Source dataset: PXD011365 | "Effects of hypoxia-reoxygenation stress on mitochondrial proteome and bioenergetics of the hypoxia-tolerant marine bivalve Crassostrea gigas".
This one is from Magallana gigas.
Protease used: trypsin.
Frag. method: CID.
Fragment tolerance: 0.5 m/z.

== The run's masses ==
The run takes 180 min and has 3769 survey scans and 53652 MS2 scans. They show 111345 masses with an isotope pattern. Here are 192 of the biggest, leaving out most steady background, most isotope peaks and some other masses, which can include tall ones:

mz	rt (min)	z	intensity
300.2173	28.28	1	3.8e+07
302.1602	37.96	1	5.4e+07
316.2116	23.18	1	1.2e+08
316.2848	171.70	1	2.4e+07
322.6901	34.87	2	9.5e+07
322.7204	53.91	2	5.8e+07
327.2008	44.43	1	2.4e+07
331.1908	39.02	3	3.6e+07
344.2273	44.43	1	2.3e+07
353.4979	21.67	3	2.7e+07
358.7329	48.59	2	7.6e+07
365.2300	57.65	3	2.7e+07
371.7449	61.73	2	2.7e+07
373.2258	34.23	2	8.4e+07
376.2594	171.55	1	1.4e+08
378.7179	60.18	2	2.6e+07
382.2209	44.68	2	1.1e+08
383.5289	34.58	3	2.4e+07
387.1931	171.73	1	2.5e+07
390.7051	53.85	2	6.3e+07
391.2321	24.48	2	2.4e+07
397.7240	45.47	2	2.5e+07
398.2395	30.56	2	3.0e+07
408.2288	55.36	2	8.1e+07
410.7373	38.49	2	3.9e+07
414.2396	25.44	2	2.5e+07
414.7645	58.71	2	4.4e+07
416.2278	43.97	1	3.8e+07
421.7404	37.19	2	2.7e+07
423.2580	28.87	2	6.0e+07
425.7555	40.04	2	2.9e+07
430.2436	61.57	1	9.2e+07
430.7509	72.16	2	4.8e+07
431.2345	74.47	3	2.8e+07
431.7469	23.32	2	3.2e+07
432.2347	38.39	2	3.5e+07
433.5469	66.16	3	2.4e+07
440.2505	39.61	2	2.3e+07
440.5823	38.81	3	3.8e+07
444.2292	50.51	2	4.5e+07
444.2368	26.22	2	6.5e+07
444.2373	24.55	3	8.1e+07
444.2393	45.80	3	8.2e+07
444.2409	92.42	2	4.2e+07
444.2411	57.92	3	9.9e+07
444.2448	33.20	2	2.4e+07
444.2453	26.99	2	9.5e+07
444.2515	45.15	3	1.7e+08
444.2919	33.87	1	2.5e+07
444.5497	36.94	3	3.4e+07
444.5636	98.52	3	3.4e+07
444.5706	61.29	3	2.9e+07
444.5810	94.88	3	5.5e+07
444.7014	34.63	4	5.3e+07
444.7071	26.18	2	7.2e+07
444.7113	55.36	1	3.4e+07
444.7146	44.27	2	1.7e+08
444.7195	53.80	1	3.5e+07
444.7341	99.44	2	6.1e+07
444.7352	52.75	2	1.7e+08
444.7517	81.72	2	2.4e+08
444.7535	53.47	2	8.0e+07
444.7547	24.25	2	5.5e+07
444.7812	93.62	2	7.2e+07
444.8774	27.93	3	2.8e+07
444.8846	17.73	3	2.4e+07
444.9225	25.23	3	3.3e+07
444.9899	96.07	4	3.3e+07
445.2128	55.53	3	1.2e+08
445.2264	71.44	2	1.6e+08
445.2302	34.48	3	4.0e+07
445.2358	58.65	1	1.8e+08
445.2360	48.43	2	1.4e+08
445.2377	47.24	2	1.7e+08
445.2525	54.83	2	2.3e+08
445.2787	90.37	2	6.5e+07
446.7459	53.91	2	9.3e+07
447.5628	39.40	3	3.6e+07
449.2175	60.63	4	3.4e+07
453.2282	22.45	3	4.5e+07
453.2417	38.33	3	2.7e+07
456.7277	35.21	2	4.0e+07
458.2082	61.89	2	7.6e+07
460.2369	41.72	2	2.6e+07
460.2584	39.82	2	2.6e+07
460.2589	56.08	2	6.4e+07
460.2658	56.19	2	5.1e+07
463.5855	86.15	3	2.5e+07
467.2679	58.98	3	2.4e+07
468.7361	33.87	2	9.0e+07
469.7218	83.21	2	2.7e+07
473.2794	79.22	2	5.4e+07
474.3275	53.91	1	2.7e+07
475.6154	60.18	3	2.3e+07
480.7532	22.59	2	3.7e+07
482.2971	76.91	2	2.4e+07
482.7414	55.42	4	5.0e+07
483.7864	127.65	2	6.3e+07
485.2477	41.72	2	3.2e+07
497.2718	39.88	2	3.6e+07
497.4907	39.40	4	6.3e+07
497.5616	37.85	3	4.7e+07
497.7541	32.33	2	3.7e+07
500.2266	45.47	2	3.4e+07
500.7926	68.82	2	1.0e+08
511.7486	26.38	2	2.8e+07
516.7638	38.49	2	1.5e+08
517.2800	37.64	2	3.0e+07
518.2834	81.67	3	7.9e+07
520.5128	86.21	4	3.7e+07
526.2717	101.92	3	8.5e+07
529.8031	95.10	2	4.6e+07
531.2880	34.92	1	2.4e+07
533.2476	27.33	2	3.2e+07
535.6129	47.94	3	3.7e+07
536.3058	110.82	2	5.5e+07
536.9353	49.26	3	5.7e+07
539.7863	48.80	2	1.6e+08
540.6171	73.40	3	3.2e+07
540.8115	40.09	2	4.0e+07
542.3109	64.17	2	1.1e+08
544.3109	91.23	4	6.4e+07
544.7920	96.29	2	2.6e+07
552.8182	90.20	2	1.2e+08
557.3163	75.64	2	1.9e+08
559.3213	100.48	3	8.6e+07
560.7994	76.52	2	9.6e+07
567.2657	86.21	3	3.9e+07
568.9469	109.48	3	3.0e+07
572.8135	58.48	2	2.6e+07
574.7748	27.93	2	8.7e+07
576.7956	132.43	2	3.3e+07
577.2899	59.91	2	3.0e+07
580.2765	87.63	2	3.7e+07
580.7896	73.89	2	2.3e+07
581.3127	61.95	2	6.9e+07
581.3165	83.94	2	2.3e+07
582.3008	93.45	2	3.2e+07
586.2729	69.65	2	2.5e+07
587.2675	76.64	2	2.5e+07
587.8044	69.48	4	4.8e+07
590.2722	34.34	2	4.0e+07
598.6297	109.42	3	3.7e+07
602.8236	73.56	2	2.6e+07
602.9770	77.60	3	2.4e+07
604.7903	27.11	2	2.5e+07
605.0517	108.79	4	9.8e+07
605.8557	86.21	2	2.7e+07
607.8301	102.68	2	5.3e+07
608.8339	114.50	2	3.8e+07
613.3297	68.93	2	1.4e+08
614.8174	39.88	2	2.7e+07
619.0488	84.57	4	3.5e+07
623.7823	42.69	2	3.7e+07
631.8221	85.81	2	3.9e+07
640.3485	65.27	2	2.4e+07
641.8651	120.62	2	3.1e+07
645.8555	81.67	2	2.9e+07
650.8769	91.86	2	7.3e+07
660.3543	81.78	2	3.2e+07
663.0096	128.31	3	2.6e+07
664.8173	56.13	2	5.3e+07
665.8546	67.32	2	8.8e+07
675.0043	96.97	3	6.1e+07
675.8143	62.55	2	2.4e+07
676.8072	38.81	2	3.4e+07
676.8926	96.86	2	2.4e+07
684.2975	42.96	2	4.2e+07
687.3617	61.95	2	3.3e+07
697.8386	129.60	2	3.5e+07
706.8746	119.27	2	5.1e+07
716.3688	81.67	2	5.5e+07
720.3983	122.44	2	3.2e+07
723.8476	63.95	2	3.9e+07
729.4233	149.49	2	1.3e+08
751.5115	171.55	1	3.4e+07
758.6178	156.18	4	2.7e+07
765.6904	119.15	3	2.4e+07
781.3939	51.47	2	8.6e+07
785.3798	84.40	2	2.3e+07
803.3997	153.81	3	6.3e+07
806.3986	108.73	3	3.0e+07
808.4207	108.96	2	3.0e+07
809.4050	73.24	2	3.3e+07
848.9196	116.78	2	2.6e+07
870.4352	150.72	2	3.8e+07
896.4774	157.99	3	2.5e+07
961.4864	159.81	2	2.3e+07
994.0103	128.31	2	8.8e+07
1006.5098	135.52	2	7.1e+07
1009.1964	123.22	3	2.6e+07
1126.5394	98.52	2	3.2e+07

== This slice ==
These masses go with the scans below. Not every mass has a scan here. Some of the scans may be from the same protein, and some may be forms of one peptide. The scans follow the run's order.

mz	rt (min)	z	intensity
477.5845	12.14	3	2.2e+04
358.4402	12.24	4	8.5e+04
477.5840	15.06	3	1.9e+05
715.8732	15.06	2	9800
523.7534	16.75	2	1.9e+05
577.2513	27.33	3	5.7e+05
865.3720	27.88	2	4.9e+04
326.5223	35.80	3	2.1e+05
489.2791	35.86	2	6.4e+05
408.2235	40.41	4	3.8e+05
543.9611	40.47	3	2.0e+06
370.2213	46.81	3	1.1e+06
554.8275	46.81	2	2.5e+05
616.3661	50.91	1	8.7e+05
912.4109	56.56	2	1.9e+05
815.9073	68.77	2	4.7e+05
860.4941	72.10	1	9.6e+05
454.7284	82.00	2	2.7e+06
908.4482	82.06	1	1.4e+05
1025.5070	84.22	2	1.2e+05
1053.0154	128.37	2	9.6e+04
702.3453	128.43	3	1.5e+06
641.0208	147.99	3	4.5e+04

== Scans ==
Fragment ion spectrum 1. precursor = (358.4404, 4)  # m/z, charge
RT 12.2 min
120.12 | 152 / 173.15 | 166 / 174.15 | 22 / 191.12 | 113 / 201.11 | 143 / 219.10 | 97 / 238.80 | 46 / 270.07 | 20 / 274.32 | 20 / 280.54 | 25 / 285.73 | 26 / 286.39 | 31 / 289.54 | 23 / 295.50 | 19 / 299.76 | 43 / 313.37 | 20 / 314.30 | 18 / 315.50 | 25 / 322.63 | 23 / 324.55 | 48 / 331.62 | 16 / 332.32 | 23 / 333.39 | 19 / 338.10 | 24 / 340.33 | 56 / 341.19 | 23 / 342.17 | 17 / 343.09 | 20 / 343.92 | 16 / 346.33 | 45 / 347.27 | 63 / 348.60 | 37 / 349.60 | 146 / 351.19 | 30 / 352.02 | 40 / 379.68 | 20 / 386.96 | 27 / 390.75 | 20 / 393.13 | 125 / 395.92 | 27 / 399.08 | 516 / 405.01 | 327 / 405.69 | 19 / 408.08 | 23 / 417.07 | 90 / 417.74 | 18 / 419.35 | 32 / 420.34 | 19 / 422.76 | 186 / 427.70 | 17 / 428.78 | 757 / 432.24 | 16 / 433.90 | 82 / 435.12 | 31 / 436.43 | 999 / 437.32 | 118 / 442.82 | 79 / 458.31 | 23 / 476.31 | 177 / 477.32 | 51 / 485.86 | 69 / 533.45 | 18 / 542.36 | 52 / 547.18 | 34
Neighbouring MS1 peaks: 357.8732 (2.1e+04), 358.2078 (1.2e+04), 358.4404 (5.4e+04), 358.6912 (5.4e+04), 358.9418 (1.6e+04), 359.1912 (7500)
Peak assignments: 120.12 is imm. F; 191.12 is a2; 201.11 is b2-H2O; 219.10 is b2; 332.32 is y3; 405.01 is y12³⁺; 417.07 is y9²⁺; 419.35 is y4; 428.78 is y13³⁺; 433.90 is b8-H2O²⁺; 476.31 is y5; 477.32 is y5+i
Candidate sequences:
1. FAELHGQTAGSGKK, 0.99

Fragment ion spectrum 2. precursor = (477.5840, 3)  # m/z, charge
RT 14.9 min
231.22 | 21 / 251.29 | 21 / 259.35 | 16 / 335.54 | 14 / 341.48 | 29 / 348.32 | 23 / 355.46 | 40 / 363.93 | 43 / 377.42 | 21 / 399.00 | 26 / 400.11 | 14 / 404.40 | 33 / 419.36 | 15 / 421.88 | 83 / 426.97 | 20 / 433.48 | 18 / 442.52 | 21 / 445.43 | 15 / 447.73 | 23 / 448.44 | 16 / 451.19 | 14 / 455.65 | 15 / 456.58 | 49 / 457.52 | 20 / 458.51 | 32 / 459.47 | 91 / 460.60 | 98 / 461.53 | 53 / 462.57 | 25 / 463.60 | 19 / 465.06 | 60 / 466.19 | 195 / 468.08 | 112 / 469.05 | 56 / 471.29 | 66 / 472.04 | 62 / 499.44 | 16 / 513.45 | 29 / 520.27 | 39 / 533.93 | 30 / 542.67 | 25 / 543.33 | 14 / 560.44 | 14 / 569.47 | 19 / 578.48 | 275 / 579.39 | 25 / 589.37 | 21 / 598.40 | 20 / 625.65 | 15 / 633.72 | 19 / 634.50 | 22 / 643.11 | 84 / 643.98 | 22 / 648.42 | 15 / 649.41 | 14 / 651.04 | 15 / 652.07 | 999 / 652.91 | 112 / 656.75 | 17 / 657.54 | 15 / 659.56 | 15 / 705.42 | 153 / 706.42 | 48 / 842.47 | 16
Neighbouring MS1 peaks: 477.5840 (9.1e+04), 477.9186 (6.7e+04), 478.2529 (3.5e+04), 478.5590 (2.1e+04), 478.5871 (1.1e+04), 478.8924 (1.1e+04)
Peak assignments: 348.32 is y4; 421.88 is y9²⁺; 520.27 is y6; 578.48 is y12²⁺; 589.37 is b5; 643.11 is b13²⁺ or y13-H2O²⁺; 652.07 is y13²⁺; 705.42 is y8; 706.42 is y8+i
Candidate sequences:
1. KFAELHGQTAGSGK, 0.99

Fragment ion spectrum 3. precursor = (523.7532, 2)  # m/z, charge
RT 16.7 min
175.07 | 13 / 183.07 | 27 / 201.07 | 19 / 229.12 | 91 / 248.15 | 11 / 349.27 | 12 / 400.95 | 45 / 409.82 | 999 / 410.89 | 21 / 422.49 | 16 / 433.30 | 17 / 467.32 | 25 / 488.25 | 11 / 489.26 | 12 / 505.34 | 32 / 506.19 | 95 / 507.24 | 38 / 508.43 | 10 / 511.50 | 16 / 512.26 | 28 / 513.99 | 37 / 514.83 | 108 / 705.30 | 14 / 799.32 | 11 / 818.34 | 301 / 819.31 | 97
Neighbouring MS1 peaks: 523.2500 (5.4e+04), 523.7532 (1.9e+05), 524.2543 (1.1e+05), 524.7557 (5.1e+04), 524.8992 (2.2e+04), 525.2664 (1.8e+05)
Peak assignments: 201.07 is a2; 229.12 is b2; 248.15 is y2; 409.82 is y7²⁺; 467.32 is y8²⁺; 488.25 is y4-H2O; 506.19 is y4; 507.24 is y4+i; 514.83 is precursor-H2O²⁺; 799.32 is b7; 818.34 is y7; 819.31 is y7+i
Candidate sequences:
1. LDPNTEETK, 0.99

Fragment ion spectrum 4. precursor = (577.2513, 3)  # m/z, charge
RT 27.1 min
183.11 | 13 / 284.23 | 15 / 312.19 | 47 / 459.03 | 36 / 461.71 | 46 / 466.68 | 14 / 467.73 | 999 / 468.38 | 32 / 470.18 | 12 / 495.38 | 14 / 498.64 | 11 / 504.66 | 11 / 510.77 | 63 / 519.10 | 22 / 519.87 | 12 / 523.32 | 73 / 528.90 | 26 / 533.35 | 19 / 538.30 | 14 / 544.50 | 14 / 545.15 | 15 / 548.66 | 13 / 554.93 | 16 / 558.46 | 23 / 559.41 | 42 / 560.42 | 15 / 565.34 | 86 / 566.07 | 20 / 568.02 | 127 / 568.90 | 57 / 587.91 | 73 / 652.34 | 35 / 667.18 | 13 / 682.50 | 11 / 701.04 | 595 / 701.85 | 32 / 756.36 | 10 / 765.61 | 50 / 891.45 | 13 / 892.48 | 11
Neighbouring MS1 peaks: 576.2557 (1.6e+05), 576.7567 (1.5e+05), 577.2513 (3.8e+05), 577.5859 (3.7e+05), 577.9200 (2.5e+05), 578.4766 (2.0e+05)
Peak assignments: 312.19 is b3-H2O; 459.03 is y7²⁺; 467.73 is y11³⁺; 510.77 is y12³⁺; 523.32 is y8²⁺; 587.91 is y9²⁺; 652.34 is y10²⁺; 701.04 is y11²⁺; 765.61 is y12²⁺
Candidate sequences:
1. EAEPEEEEEEEKPR, 0.99

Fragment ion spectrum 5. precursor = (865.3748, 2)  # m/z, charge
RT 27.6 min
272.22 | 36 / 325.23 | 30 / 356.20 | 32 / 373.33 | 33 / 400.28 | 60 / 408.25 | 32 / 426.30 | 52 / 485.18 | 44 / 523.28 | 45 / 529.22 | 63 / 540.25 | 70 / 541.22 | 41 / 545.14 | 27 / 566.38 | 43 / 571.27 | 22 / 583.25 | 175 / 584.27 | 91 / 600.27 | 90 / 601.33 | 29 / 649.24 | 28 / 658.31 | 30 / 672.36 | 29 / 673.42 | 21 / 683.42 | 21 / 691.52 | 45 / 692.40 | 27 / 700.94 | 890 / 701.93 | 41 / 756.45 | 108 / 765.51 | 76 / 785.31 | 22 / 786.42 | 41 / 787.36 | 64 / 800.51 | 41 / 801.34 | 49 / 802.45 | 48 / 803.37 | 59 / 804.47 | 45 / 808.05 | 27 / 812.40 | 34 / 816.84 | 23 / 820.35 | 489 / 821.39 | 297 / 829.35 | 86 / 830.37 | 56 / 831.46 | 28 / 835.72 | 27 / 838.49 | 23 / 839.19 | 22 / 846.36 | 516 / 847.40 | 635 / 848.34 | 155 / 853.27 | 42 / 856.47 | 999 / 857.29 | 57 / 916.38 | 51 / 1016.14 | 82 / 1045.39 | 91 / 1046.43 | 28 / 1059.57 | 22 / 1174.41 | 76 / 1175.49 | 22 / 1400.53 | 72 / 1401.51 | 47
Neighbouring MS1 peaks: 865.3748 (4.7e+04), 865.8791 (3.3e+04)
Peak assignments: 272.22 is y2; 400.28 is y3; 523.28 is y8²⁺; 529.22 is y4; 658.31 is y5; 700.94 is y11²⁺; 756.45 is y12-H2O²⁺; 787.36 is y6; 856.47 is precursor-H2O²⁺; 916.38 is y7; 1045.39 is y8; 1046.43 is y8+i; 1174.41 is y9; 1175.49 is y9+i; 1400.53 is y11; 1401.51 is y11+i
Candidate sequences:
1. EAEPEEEEEEEKPR, 0.99

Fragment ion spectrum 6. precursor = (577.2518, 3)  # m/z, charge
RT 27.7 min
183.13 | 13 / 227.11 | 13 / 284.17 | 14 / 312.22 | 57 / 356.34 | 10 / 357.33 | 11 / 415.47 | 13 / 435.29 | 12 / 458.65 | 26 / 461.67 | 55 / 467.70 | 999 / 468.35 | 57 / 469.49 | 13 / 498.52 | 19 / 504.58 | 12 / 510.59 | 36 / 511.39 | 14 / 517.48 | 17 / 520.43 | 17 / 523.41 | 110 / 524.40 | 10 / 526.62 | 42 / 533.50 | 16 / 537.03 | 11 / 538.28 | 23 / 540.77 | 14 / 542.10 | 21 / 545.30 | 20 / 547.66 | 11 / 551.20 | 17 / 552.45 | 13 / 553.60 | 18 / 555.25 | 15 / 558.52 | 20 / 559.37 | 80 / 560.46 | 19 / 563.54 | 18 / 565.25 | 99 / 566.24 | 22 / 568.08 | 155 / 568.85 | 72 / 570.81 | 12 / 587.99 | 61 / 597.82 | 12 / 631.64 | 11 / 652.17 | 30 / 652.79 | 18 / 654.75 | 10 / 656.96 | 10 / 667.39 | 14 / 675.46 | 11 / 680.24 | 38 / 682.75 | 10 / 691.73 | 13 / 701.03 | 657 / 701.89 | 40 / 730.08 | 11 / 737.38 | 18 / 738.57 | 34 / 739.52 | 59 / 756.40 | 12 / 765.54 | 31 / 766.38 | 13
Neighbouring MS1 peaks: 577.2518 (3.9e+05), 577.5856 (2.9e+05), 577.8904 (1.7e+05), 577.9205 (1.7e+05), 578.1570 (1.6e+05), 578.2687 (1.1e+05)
Same precursor as scan 4. The peaks in common include scan 4's y7²⁺, y8²⁺, y9²⁺, y11²⁺, y11³⁺ and y12²⁺.
Peak assignments: 312.22 is b3-H2O; 458.65 is y7²⁺; 467.70 is y11³⁺; 523.41 is y8²⁺; 538.28 is b5-H2O; 587.99 is y9²⁺; 701.03 is y11²⁺; 765.54 is y12²⁺
Candidate sequences:
1. EAEPEEEEEEEKPR, 0.99

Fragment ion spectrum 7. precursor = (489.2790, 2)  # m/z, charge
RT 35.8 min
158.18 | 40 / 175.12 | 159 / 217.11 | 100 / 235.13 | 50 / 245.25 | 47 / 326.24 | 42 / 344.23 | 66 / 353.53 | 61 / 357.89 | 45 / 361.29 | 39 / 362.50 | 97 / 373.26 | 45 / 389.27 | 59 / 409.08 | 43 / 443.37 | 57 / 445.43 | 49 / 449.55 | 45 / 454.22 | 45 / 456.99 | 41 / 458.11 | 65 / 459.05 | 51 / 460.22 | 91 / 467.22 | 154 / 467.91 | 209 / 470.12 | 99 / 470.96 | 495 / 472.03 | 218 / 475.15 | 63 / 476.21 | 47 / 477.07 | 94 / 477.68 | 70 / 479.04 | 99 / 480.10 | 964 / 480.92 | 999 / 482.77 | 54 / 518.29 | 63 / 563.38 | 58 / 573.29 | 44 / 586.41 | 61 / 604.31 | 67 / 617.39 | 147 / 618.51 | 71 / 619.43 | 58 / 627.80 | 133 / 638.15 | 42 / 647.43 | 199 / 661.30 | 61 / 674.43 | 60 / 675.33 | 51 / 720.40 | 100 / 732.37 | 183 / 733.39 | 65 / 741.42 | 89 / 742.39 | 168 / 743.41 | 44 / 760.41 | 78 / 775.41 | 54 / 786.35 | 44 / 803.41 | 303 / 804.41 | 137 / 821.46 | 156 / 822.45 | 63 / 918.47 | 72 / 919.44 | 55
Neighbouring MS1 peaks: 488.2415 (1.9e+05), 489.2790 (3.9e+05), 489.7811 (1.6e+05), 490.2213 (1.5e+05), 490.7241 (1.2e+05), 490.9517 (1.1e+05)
Peak assignments: 158.18 is y1-NH3; 175.12 is y1; 344.23 is y3-NH3; 460.22 is y4; 480.10 is precursor-H2O²⁺; 518.29 is b4; 573.29 is y5; 617.39 is b5; 618.51 is b5+i; 674.43 is b6; 720.40 is y6; 775.41 is a7; 786.35 is b7-NH3; 803.41 is b7; 821.46 is y7; 822.45 is y7+i
Candidate sequences:
1. RTFLVGER, 0.99

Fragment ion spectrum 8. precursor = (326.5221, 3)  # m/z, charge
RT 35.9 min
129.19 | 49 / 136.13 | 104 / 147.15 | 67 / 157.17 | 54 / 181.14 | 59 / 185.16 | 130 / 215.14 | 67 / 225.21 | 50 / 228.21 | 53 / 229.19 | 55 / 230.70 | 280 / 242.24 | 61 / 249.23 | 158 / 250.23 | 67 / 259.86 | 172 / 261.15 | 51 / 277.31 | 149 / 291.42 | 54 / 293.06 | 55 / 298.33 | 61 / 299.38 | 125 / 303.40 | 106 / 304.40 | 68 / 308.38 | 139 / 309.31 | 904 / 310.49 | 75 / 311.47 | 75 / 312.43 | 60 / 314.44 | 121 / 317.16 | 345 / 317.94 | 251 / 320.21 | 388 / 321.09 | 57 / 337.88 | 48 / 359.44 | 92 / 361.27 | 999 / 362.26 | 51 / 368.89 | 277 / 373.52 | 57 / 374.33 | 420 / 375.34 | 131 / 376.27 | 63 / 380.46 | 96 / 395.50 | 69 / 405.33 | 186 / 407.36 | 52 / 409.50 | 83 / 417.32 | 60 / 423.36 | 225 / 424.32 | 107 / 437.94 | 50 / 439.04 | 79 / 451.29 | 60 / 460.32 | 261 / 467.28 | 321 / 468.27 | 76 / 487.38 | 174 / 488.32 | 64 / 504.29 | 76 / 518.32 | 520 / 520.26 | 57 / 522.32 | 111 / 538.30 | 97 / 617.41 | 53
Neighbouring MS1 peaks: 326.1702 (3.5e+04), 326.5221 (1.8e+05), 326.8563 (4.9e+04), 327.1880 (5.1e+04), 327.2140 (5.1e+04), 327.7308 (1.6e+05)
Same neutral mass as scan 7, in a different charge state and at about the same time. The peaks in common include that scan's b4, b5 and y4.
Peak assignments: 129.19 is a1; 230.70 is y4²⁺; 259.86 is b4²⁺; 309.31 is b5²⁺; 361.27 is y3; 362.26 is y3+i; 405.33 is b3; 460.32 is y4; 518.32 is b4; 617.41 is b5
Candidate sequences:
1. RTFLVGER, 0.98

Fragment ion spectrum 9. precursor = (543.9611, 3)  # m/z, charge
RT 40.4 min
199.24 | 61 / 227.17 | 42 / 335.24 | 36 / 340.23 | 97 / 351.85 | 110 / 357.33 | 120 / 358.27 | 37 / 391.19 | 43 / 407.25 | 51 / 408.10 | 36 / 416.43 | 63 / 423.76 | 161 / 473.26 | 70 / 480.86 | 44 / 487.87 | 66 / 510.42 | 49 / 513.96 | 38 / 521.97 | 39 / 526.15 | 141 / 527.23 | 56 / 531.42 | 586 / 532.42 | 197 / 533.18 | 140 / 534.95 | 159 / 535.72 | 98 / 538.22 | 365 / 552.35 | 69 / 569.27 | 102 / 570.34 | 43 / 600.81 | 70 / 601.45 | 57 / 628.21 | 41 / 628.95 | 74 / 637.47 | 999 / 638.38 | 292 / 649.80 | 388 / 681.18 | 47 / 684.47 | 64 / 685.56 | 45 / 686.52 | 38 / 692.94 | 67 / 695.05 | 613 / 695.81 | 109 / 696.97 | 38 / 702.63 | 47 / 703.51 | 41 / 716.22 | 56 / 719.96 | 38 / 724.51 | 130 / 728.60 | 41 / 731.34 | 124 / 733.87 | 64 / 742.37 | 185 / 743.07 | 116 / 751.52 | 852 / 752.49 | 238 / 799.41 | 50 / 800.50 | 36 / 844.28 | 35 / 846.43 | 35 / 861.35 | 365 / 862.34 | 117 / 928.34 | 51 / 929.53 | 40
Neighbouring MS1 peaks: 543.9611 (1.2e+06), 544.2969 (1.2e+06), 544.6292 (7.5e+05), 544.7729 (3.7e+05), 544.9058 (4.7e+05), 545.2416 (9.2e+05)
Peak assignments: 340.23 is b3-NH3; 351.85 is y6²⁺; 357.33 is b3; 358.27 is b3+i; 416.43 is y7²⁺; 473.26 is y4; 480.86 is y8²⁺; 531.42 is y9²⁺; 538.22 is precursor-H2O³⁺; 569.27 is b5; 570.34 is b5+i; 601.45 is y5; 637.47 is y11²⁺; 692.94 is b12²⁺; 695.05 is y12²⁺; 742.37 is b13²⁺ or y13-H2O²⁺; 751.52 is y13²⁺; 799.41 is b7; 928.34 is b8
Candidate sequences:
1. KLDPN(+0.98)TEETKNLVK, 0.98

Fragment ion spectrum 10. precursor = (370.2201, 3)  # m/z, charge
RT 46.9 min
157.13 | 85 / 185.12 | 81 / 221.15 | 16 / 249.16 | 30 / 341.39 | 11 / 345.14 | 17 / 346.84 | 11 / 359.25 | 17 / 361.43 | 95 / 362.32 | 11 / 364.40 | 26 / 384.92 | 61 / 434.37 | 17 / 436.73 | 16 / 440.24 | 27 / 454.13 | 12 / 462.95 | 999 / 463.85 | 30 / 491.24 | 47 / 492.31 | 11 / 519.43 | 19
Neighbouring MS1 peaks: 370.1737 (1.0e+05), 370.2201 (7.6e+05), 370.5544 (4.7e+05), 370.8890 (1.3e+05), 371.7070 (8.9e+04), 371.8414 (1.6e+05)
Peak assignments: 157.13 is a2; 185.12 is b2; 364.40 is precursor-H2O³⁺; 384.92 is y7²⁺; 462.95 is y9²⁺
Candidate sequences:
1. ALGVLNGHLSK, 0.99

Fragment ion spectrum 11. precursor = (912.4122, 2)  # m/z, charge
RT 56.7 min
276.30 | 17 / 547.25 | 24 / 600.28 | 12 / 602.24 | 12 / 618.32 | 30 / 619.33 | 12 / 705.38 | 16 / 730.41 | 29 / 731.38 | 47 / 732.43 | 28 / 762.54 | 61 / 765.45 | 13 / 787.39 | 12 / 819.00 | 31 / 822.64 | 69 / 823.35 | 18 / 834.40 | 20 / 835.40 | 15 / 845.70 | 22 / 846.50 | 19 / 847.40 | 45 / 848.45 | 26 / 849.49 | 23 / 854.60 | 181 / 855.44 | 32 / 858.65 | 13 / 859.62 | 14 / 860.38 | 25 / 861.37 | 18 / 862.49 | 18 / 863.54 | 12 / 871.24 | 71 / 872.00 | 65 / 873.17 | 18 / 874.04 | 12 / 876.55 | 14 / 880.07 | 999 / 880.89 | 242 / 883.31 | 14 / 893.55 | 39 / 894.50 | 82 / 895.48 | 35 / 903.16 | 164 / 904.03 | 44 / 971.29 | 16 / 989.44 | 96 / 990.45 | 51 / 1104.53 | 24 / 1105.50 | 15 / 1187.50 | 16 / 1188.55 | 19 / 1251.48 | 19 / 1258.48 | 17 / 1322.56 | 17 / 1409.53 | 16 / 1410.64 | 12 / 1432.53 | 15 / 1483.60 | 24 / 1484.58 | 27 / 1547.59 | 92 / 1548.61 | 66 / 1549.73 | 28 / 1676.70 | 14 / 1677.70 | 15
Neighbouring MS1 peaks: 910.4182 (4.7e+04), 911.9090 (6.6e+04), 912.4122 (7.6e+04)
Peak assignments: none
Candidate sequences: unidentified

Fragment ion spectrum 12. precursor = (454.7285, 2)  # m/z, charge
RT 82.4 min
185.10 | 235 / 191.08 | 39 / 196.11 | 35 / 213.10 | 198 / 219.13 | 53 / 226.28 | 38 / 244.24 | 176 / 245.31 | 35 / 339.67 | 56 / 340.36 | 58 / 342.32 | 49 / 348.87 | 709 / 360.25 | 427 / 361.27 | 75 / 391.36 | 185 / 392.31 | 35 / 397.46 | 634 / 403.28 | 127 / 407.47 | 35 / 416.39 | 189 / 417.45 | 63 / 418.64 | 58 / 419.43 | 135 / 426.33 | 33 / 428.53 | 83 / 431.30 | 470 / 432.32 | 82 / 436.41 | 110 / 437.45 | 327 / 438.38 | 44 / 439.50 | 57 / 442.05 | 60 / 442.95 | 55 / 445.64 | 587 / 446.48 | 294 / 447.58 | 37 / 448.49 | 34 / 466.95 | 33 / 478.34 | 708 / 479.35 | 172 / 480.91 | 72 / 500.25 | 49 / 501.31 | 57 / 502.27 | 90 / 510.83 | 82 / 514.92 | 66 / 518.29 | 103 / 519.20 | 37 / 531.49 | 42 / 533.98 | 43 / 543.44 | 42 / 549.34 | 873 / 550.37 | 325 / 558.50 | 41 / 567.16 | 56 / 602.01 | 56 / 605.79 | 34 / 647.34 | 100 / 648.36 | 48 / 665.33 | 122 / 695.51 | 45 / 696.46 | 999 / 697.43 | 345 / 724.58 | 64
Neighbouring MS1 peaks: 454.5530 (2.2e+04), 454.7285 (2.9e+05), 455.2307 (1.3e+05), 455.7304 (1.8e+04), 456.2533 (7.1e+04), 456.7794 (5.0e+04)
Peak assignments: 185.10 is a2; 213.10 is b2; 226.28 is y2-H2O; 244.24 is y2; 348.87 is y6²⁺; 360.25 is b3; 361.27 is b3+i; 391.36 is y3; 392.31 is y3+i; 397.46 is y7²⁺; 403.28 is a4; 431.30 is b4; 432.32 is b4+i; 445.64 is precursor-H2O²⁺; 478.34 is y4; 479.35 is y4+i; 500.25 is b5-H2O; 518.29 is b5; 519.20 is b5+i; 549.34 is y5; 550.37 is y5+i; 647.34 is b6-H2O; 648.36 is b6-H2O+i; 665.33 is b6; 696.46 is y6; 697.43 is y6+i
Candidate sequences:
1. DPFASFPK, 0.99

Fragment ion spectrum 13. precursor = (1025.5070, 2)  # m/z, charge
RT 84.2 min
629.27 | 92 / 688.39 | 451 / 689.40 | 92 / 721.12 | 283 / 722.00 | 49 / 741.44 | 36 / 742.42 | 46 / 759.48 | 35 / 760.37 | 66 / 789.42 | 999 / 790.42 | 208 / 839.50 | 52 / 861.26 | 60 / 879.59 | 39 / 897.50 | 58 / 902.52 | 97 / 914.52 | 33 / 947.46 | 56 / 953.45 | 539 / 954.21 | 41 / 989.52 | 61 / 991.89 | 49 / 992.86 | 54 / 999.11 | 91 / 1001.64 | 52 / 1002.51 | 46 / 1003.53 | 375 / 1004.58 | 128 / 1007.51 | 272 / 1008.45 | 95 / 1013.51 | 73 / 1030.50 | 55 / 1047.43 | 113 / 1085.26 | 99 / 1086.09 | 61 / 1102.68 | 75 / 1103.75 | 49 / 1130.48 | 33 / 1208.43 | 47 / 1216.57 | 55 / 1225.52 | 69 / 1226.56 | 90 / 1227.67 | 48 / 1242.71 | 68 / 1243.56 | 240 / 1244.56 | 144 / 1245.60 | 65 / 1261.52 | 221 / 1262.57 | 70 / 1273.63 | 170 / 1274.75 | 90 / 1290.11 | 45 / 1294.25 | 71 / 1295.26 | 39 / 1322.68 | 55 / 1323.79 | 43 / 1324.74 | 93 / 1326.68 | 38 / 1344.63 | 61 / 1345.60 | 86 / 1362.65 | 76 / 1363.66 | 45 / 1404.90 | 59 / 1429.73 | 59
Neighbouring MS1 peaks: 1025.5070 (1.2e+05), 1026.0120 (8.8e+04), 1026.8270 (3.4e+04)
Peak assignments: 629.27 is b6-NH3; 688.39 is y6; 689.40 is y6+i; 760.37 is b7-NH3; 789.42 is y7; 790.42 is y7+i; 902.52 is y8; 1003.53 is y9; 1004.58 is y9+i; 1030.50 is b10-NH3; 1047.43 is b10; 1102.68 is y10; 1103.75 is y10+i; 1130.48 is b11-H2O; 1216.57 is y11; 1243.56 is b12-H2O; 1261.52 is b12; 1262.57 is b12+i; 1273.63 is y12; 1274.75 is y12+i; 1344.63 is b13-H2O; 1345.60 is b13-NH3; 1362.65 is b13; 1363.66 is b13+i
Candidate sequences:
1. TLDNTTMGNVTITPTESVR, 0.99

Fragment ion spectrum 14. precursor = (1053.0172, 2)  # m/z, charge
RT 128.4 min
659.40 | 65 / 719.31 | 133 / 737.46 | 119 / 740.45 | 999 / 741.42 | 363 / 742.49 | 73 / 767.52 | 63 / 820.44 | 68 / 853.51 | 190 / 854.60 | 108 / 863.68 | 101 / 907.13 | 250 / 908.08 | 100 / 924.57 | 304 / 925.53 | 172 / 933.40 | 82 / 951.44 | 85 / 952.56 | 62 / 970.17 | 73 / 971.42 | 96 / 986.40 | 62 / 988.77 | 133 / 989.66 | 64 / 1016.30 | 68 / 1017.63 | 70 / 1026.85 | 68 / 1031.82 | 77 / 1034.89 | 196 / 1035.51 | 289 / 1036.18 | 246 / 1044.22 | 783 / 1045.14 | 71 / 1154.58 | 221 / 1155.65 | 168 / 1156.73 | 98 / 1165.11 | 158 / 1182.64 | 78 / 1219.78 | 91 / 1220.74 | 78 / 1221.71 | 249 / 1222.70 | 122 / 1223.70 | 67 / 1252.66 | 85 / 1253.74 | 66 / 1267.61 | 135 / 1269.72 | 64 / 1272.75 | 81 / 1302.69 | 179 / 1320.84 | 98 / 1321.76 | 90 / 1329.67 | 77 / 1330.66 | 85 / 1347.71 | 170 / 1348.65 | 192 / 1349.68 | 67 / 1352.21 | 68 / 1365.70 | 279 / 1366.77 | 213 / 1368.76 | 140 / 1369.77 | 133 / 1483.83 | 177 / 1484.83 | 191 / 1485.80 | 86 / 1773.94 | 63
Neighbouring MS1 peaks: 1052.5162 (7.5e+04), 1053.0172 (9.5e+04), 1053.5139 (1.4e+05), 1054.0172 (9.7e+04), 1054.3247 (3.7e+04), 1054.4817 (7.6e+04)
Peak assignments: 719.31 is b6-H2O; 737.46 is b6; 740.45 is y5; 741.42 is y5+i; 820.44 is b7-H2O; 853.51 is y6; 854.60 is y6+i; 863.68 is y14²⁺; 907.13 is y15²⁺; 924.57 is y7; 925.53 is y7+i; 933.40 is b8-H2O; 951.44 is b8; 952.56 is b8+i; 988.77 is y16²⁺; 1035.51 is b9-NH3; 1044.22 is precursor-H2O²⁺; 1154.58 is y9; 1155.65 is y9+i; 1252.66 is b11; 1253.74 is b11+i; 1267.61 is y10; 1347.71 is b12-H2O; 1348.65 is b12-NH3; 1349.68 is b12-NH3+i; 1365.70 is b12; 1366.77 is b12+i; 1368.76 is y11; 1369.77 is y11+i; 1483.83 is y12; 1484.83 is y12+i
Candidate sequences:
1. EYSNKDTLTEALPYFWK, 0.99

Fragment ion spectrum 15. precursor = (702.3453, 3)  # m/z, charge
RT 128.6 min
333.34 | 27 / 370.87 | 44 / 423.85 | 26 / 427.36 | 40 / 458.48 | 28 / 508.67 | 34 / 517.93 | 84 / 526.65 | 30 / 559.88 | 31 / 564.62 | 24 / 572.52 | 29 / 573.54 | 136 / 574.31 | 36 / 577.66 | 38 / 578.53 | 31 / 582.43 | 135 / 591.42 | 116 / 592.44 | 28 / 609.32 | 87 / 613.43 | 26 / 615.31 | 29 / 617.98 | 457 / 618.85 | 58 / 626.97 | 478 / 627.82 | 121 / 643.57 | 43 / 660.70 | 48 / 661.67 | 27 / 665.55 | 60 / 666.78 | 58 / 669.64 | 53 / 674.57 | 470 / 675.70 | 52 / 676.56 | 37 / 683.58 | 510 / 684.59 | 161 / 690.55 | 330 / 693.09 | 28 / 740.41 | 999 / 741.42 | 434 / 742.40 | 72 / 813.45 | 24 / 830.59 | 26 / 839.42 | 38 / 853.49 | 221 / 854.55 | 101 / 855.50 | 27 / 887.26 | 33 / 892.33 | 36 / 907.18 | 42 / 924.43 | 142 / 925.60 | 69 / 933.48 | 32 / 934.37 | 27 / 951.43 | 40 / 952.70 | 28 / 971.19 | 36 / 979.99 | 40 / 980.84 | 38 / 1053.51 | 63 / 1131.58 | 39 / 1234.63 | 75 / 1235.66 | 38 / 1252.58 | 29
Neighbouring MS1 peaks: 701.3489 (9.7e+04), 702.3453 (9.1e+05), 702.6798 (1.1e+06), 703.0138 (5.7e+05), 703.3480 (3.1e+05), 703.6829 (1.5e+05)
The same neutral mass as scan 14, at another charge and at about the same time. Shared peaks include scan 14's b8, b11, y5, y6, y7 and y15²⁺.
Peak assignments: 333.34 is y2; 517.93 is b9-H2O²⁺; 582.43 is b10-H2O²⁺; 591.42 is b10²⁺; 617.98 is b11-H2O²⁺; 626.97 is b11²⁺; 674.57 is b12-H2O²⁺; 683.58 is b12²⁺; 740.41 is y5; 741.42 is y5+i; 813.45 is b14²⁺; 853.49 is y6; 854.55 is y6+i; 907.18 is y15²⁺; 924.43 is y7; 925.60 is y7+i; 951.43 is b8; 1053.51 is y8; 1252.58 is b11
Candidate sequences:
1. EYSNKDTLTEALPYFWK, 0.99

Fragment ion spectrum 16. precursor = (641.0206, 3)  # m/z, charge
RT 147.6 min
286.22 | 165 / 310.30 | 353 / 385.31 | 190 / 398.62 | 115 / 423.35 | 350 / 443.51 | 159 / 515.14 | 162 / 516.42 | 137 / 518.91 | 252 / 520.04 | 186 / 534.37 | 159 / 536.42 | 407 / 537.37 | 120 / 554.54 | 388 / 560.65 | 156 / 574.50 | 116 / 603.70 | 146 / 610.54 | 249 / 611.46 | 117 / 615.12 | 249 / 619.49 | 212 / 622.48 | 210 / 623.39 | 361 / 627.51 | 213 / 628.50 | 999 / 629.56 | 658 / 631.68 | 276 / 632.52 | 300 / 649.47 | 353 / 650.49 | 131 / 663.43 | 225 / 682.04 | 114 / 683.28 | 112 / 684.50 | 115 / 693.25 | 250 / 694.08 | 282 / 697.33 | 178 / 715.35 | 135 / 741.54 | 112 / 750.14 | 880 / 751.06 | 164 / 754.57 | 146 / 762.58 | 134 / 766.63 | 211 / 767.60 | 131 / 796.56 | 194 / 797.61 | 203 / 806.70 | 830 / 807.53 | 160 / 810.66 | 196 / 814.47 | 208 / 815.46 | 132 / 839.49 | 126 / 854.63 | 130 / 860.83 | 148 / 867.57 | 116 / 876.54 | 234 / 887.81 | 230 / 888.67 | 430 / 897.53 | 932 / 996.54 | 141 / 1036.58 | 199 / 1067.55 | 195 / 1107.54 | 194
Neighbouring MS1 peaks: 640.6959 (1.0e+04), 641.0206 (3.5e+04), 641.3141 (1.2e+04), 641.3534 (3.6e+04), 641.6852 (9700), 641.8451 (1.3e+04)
Peak assignments: 310.30 is y2; 423.35 is y3; 443.51 is b9²⁺; 518.91 is y8²⁺; 536.42 is y4; 537.37 is y4+i; 554.54 is y9²⁺; 628.50 is b6; 649.47 is y5; 650.49 is y5+i; 715.35 is b7; 750.14 is b14²⁺; 762.58 is y6; 806.70 is b15²⁺; 814.47 is b8; 815.46 is b8+i; 867.57 is b9-H2O; 876.54 is y7; 1036.58 is y8
Candidate sequences:
1. ISQADISVAC(+57.02)NLLLLYK, 0.99

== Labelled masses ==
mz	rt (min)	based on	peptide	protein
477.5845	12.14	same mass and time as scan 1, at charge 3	FAELHGQTAGSGKK	Elongation factor 1-gamma (A0A8W8I0T1)
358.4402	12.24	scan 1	FAELHGQTAGSGKK	Elongation factor 1-gamma (A0A8W8I0T1)
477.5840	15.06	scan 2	KFAELHGQTAGSGK	Elongation factor 1-gamma (A0A8W8I0T1)
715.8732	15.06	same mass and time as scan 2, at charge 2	KFAELHGQTAGSGK	Elongation factor 1-gamma (A0A8W8I0T1)
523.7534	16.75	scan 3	LDPNTEETK	Elongation factor 1-gamma (A0A8W8I0T1)
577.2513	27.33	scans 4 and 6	EAEPEEEEEEEKPR	Elongation factor 1-gamma (A0A8W8I0T1)
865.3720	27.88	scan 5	EAEPEEEEEEEKPR	Elongation factor 1-gamma (A0A8W8I0T1)
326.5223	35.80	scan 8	RTFLVGER	Elongation factor 1-gamma (A0A8W8I0T1)
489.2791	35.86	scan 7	RTFLVGER	Elongation factor 1-gamma (A0A8W8I0T1)
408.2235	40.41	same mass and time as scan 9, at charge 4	KLDPN(+0.98)TEETKNLVK	Elongation factor 1-gamma (A0A8W8I0T1)
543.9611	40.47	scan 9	KLDPN(+0.98)TEETKNLVK	Elongation factor 1-gamma (A0A8W8I0T1)
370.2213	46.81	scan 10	ALGVLNGHLSK	Elongation factor 1-gamma (A0A8W8I0T1)
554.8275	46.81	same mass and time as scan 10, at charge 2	ALGVLNGHLSK	Elongation factor 1-gamma (A0A8W8I0T1)
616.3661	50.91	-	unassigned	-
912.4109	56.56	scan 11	unassigned	-
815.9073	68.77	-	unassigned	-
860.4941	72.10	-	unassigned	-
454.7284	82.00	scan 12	DPFASFPK	Elongation factor 1-gamma (A0A8W8I0T1)
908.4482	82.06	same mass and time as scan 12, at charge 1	DPFASFPK	Elongation factor 1-gamma (A0A8W8I0T1)
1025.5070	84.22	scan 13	TLDNTTMGNVTITPTESVR	RHD domain-containing protein (A0A8W8IF18)
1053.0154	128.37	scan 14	EYSNKDTLTEALPYFWK	Elongation factor 1-gamma (A0A8W8I0T1)
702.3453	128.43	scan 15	EYSNKDTLTEALPYFWK	Elongation factor 1-gamma (A0A8W8I0T1)
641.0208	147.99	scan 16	ISQADISVAC(+57.02)NLLLLYK	Elongation factor 1-gamma (A0A8W8I0T1)

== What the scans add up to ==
- Scans 1, 2, 3, 4, 5, 6, 7, 8, 9, 10, 12, 14, 15 and 16: 10 peptides of Elongation factor 1-gamma (A0A8W8I0T1, Magallana gigas). These scans cover residues 135-170, 217-231, 245-258, 262-269, 280-296 and 385-398 of its 419 residues.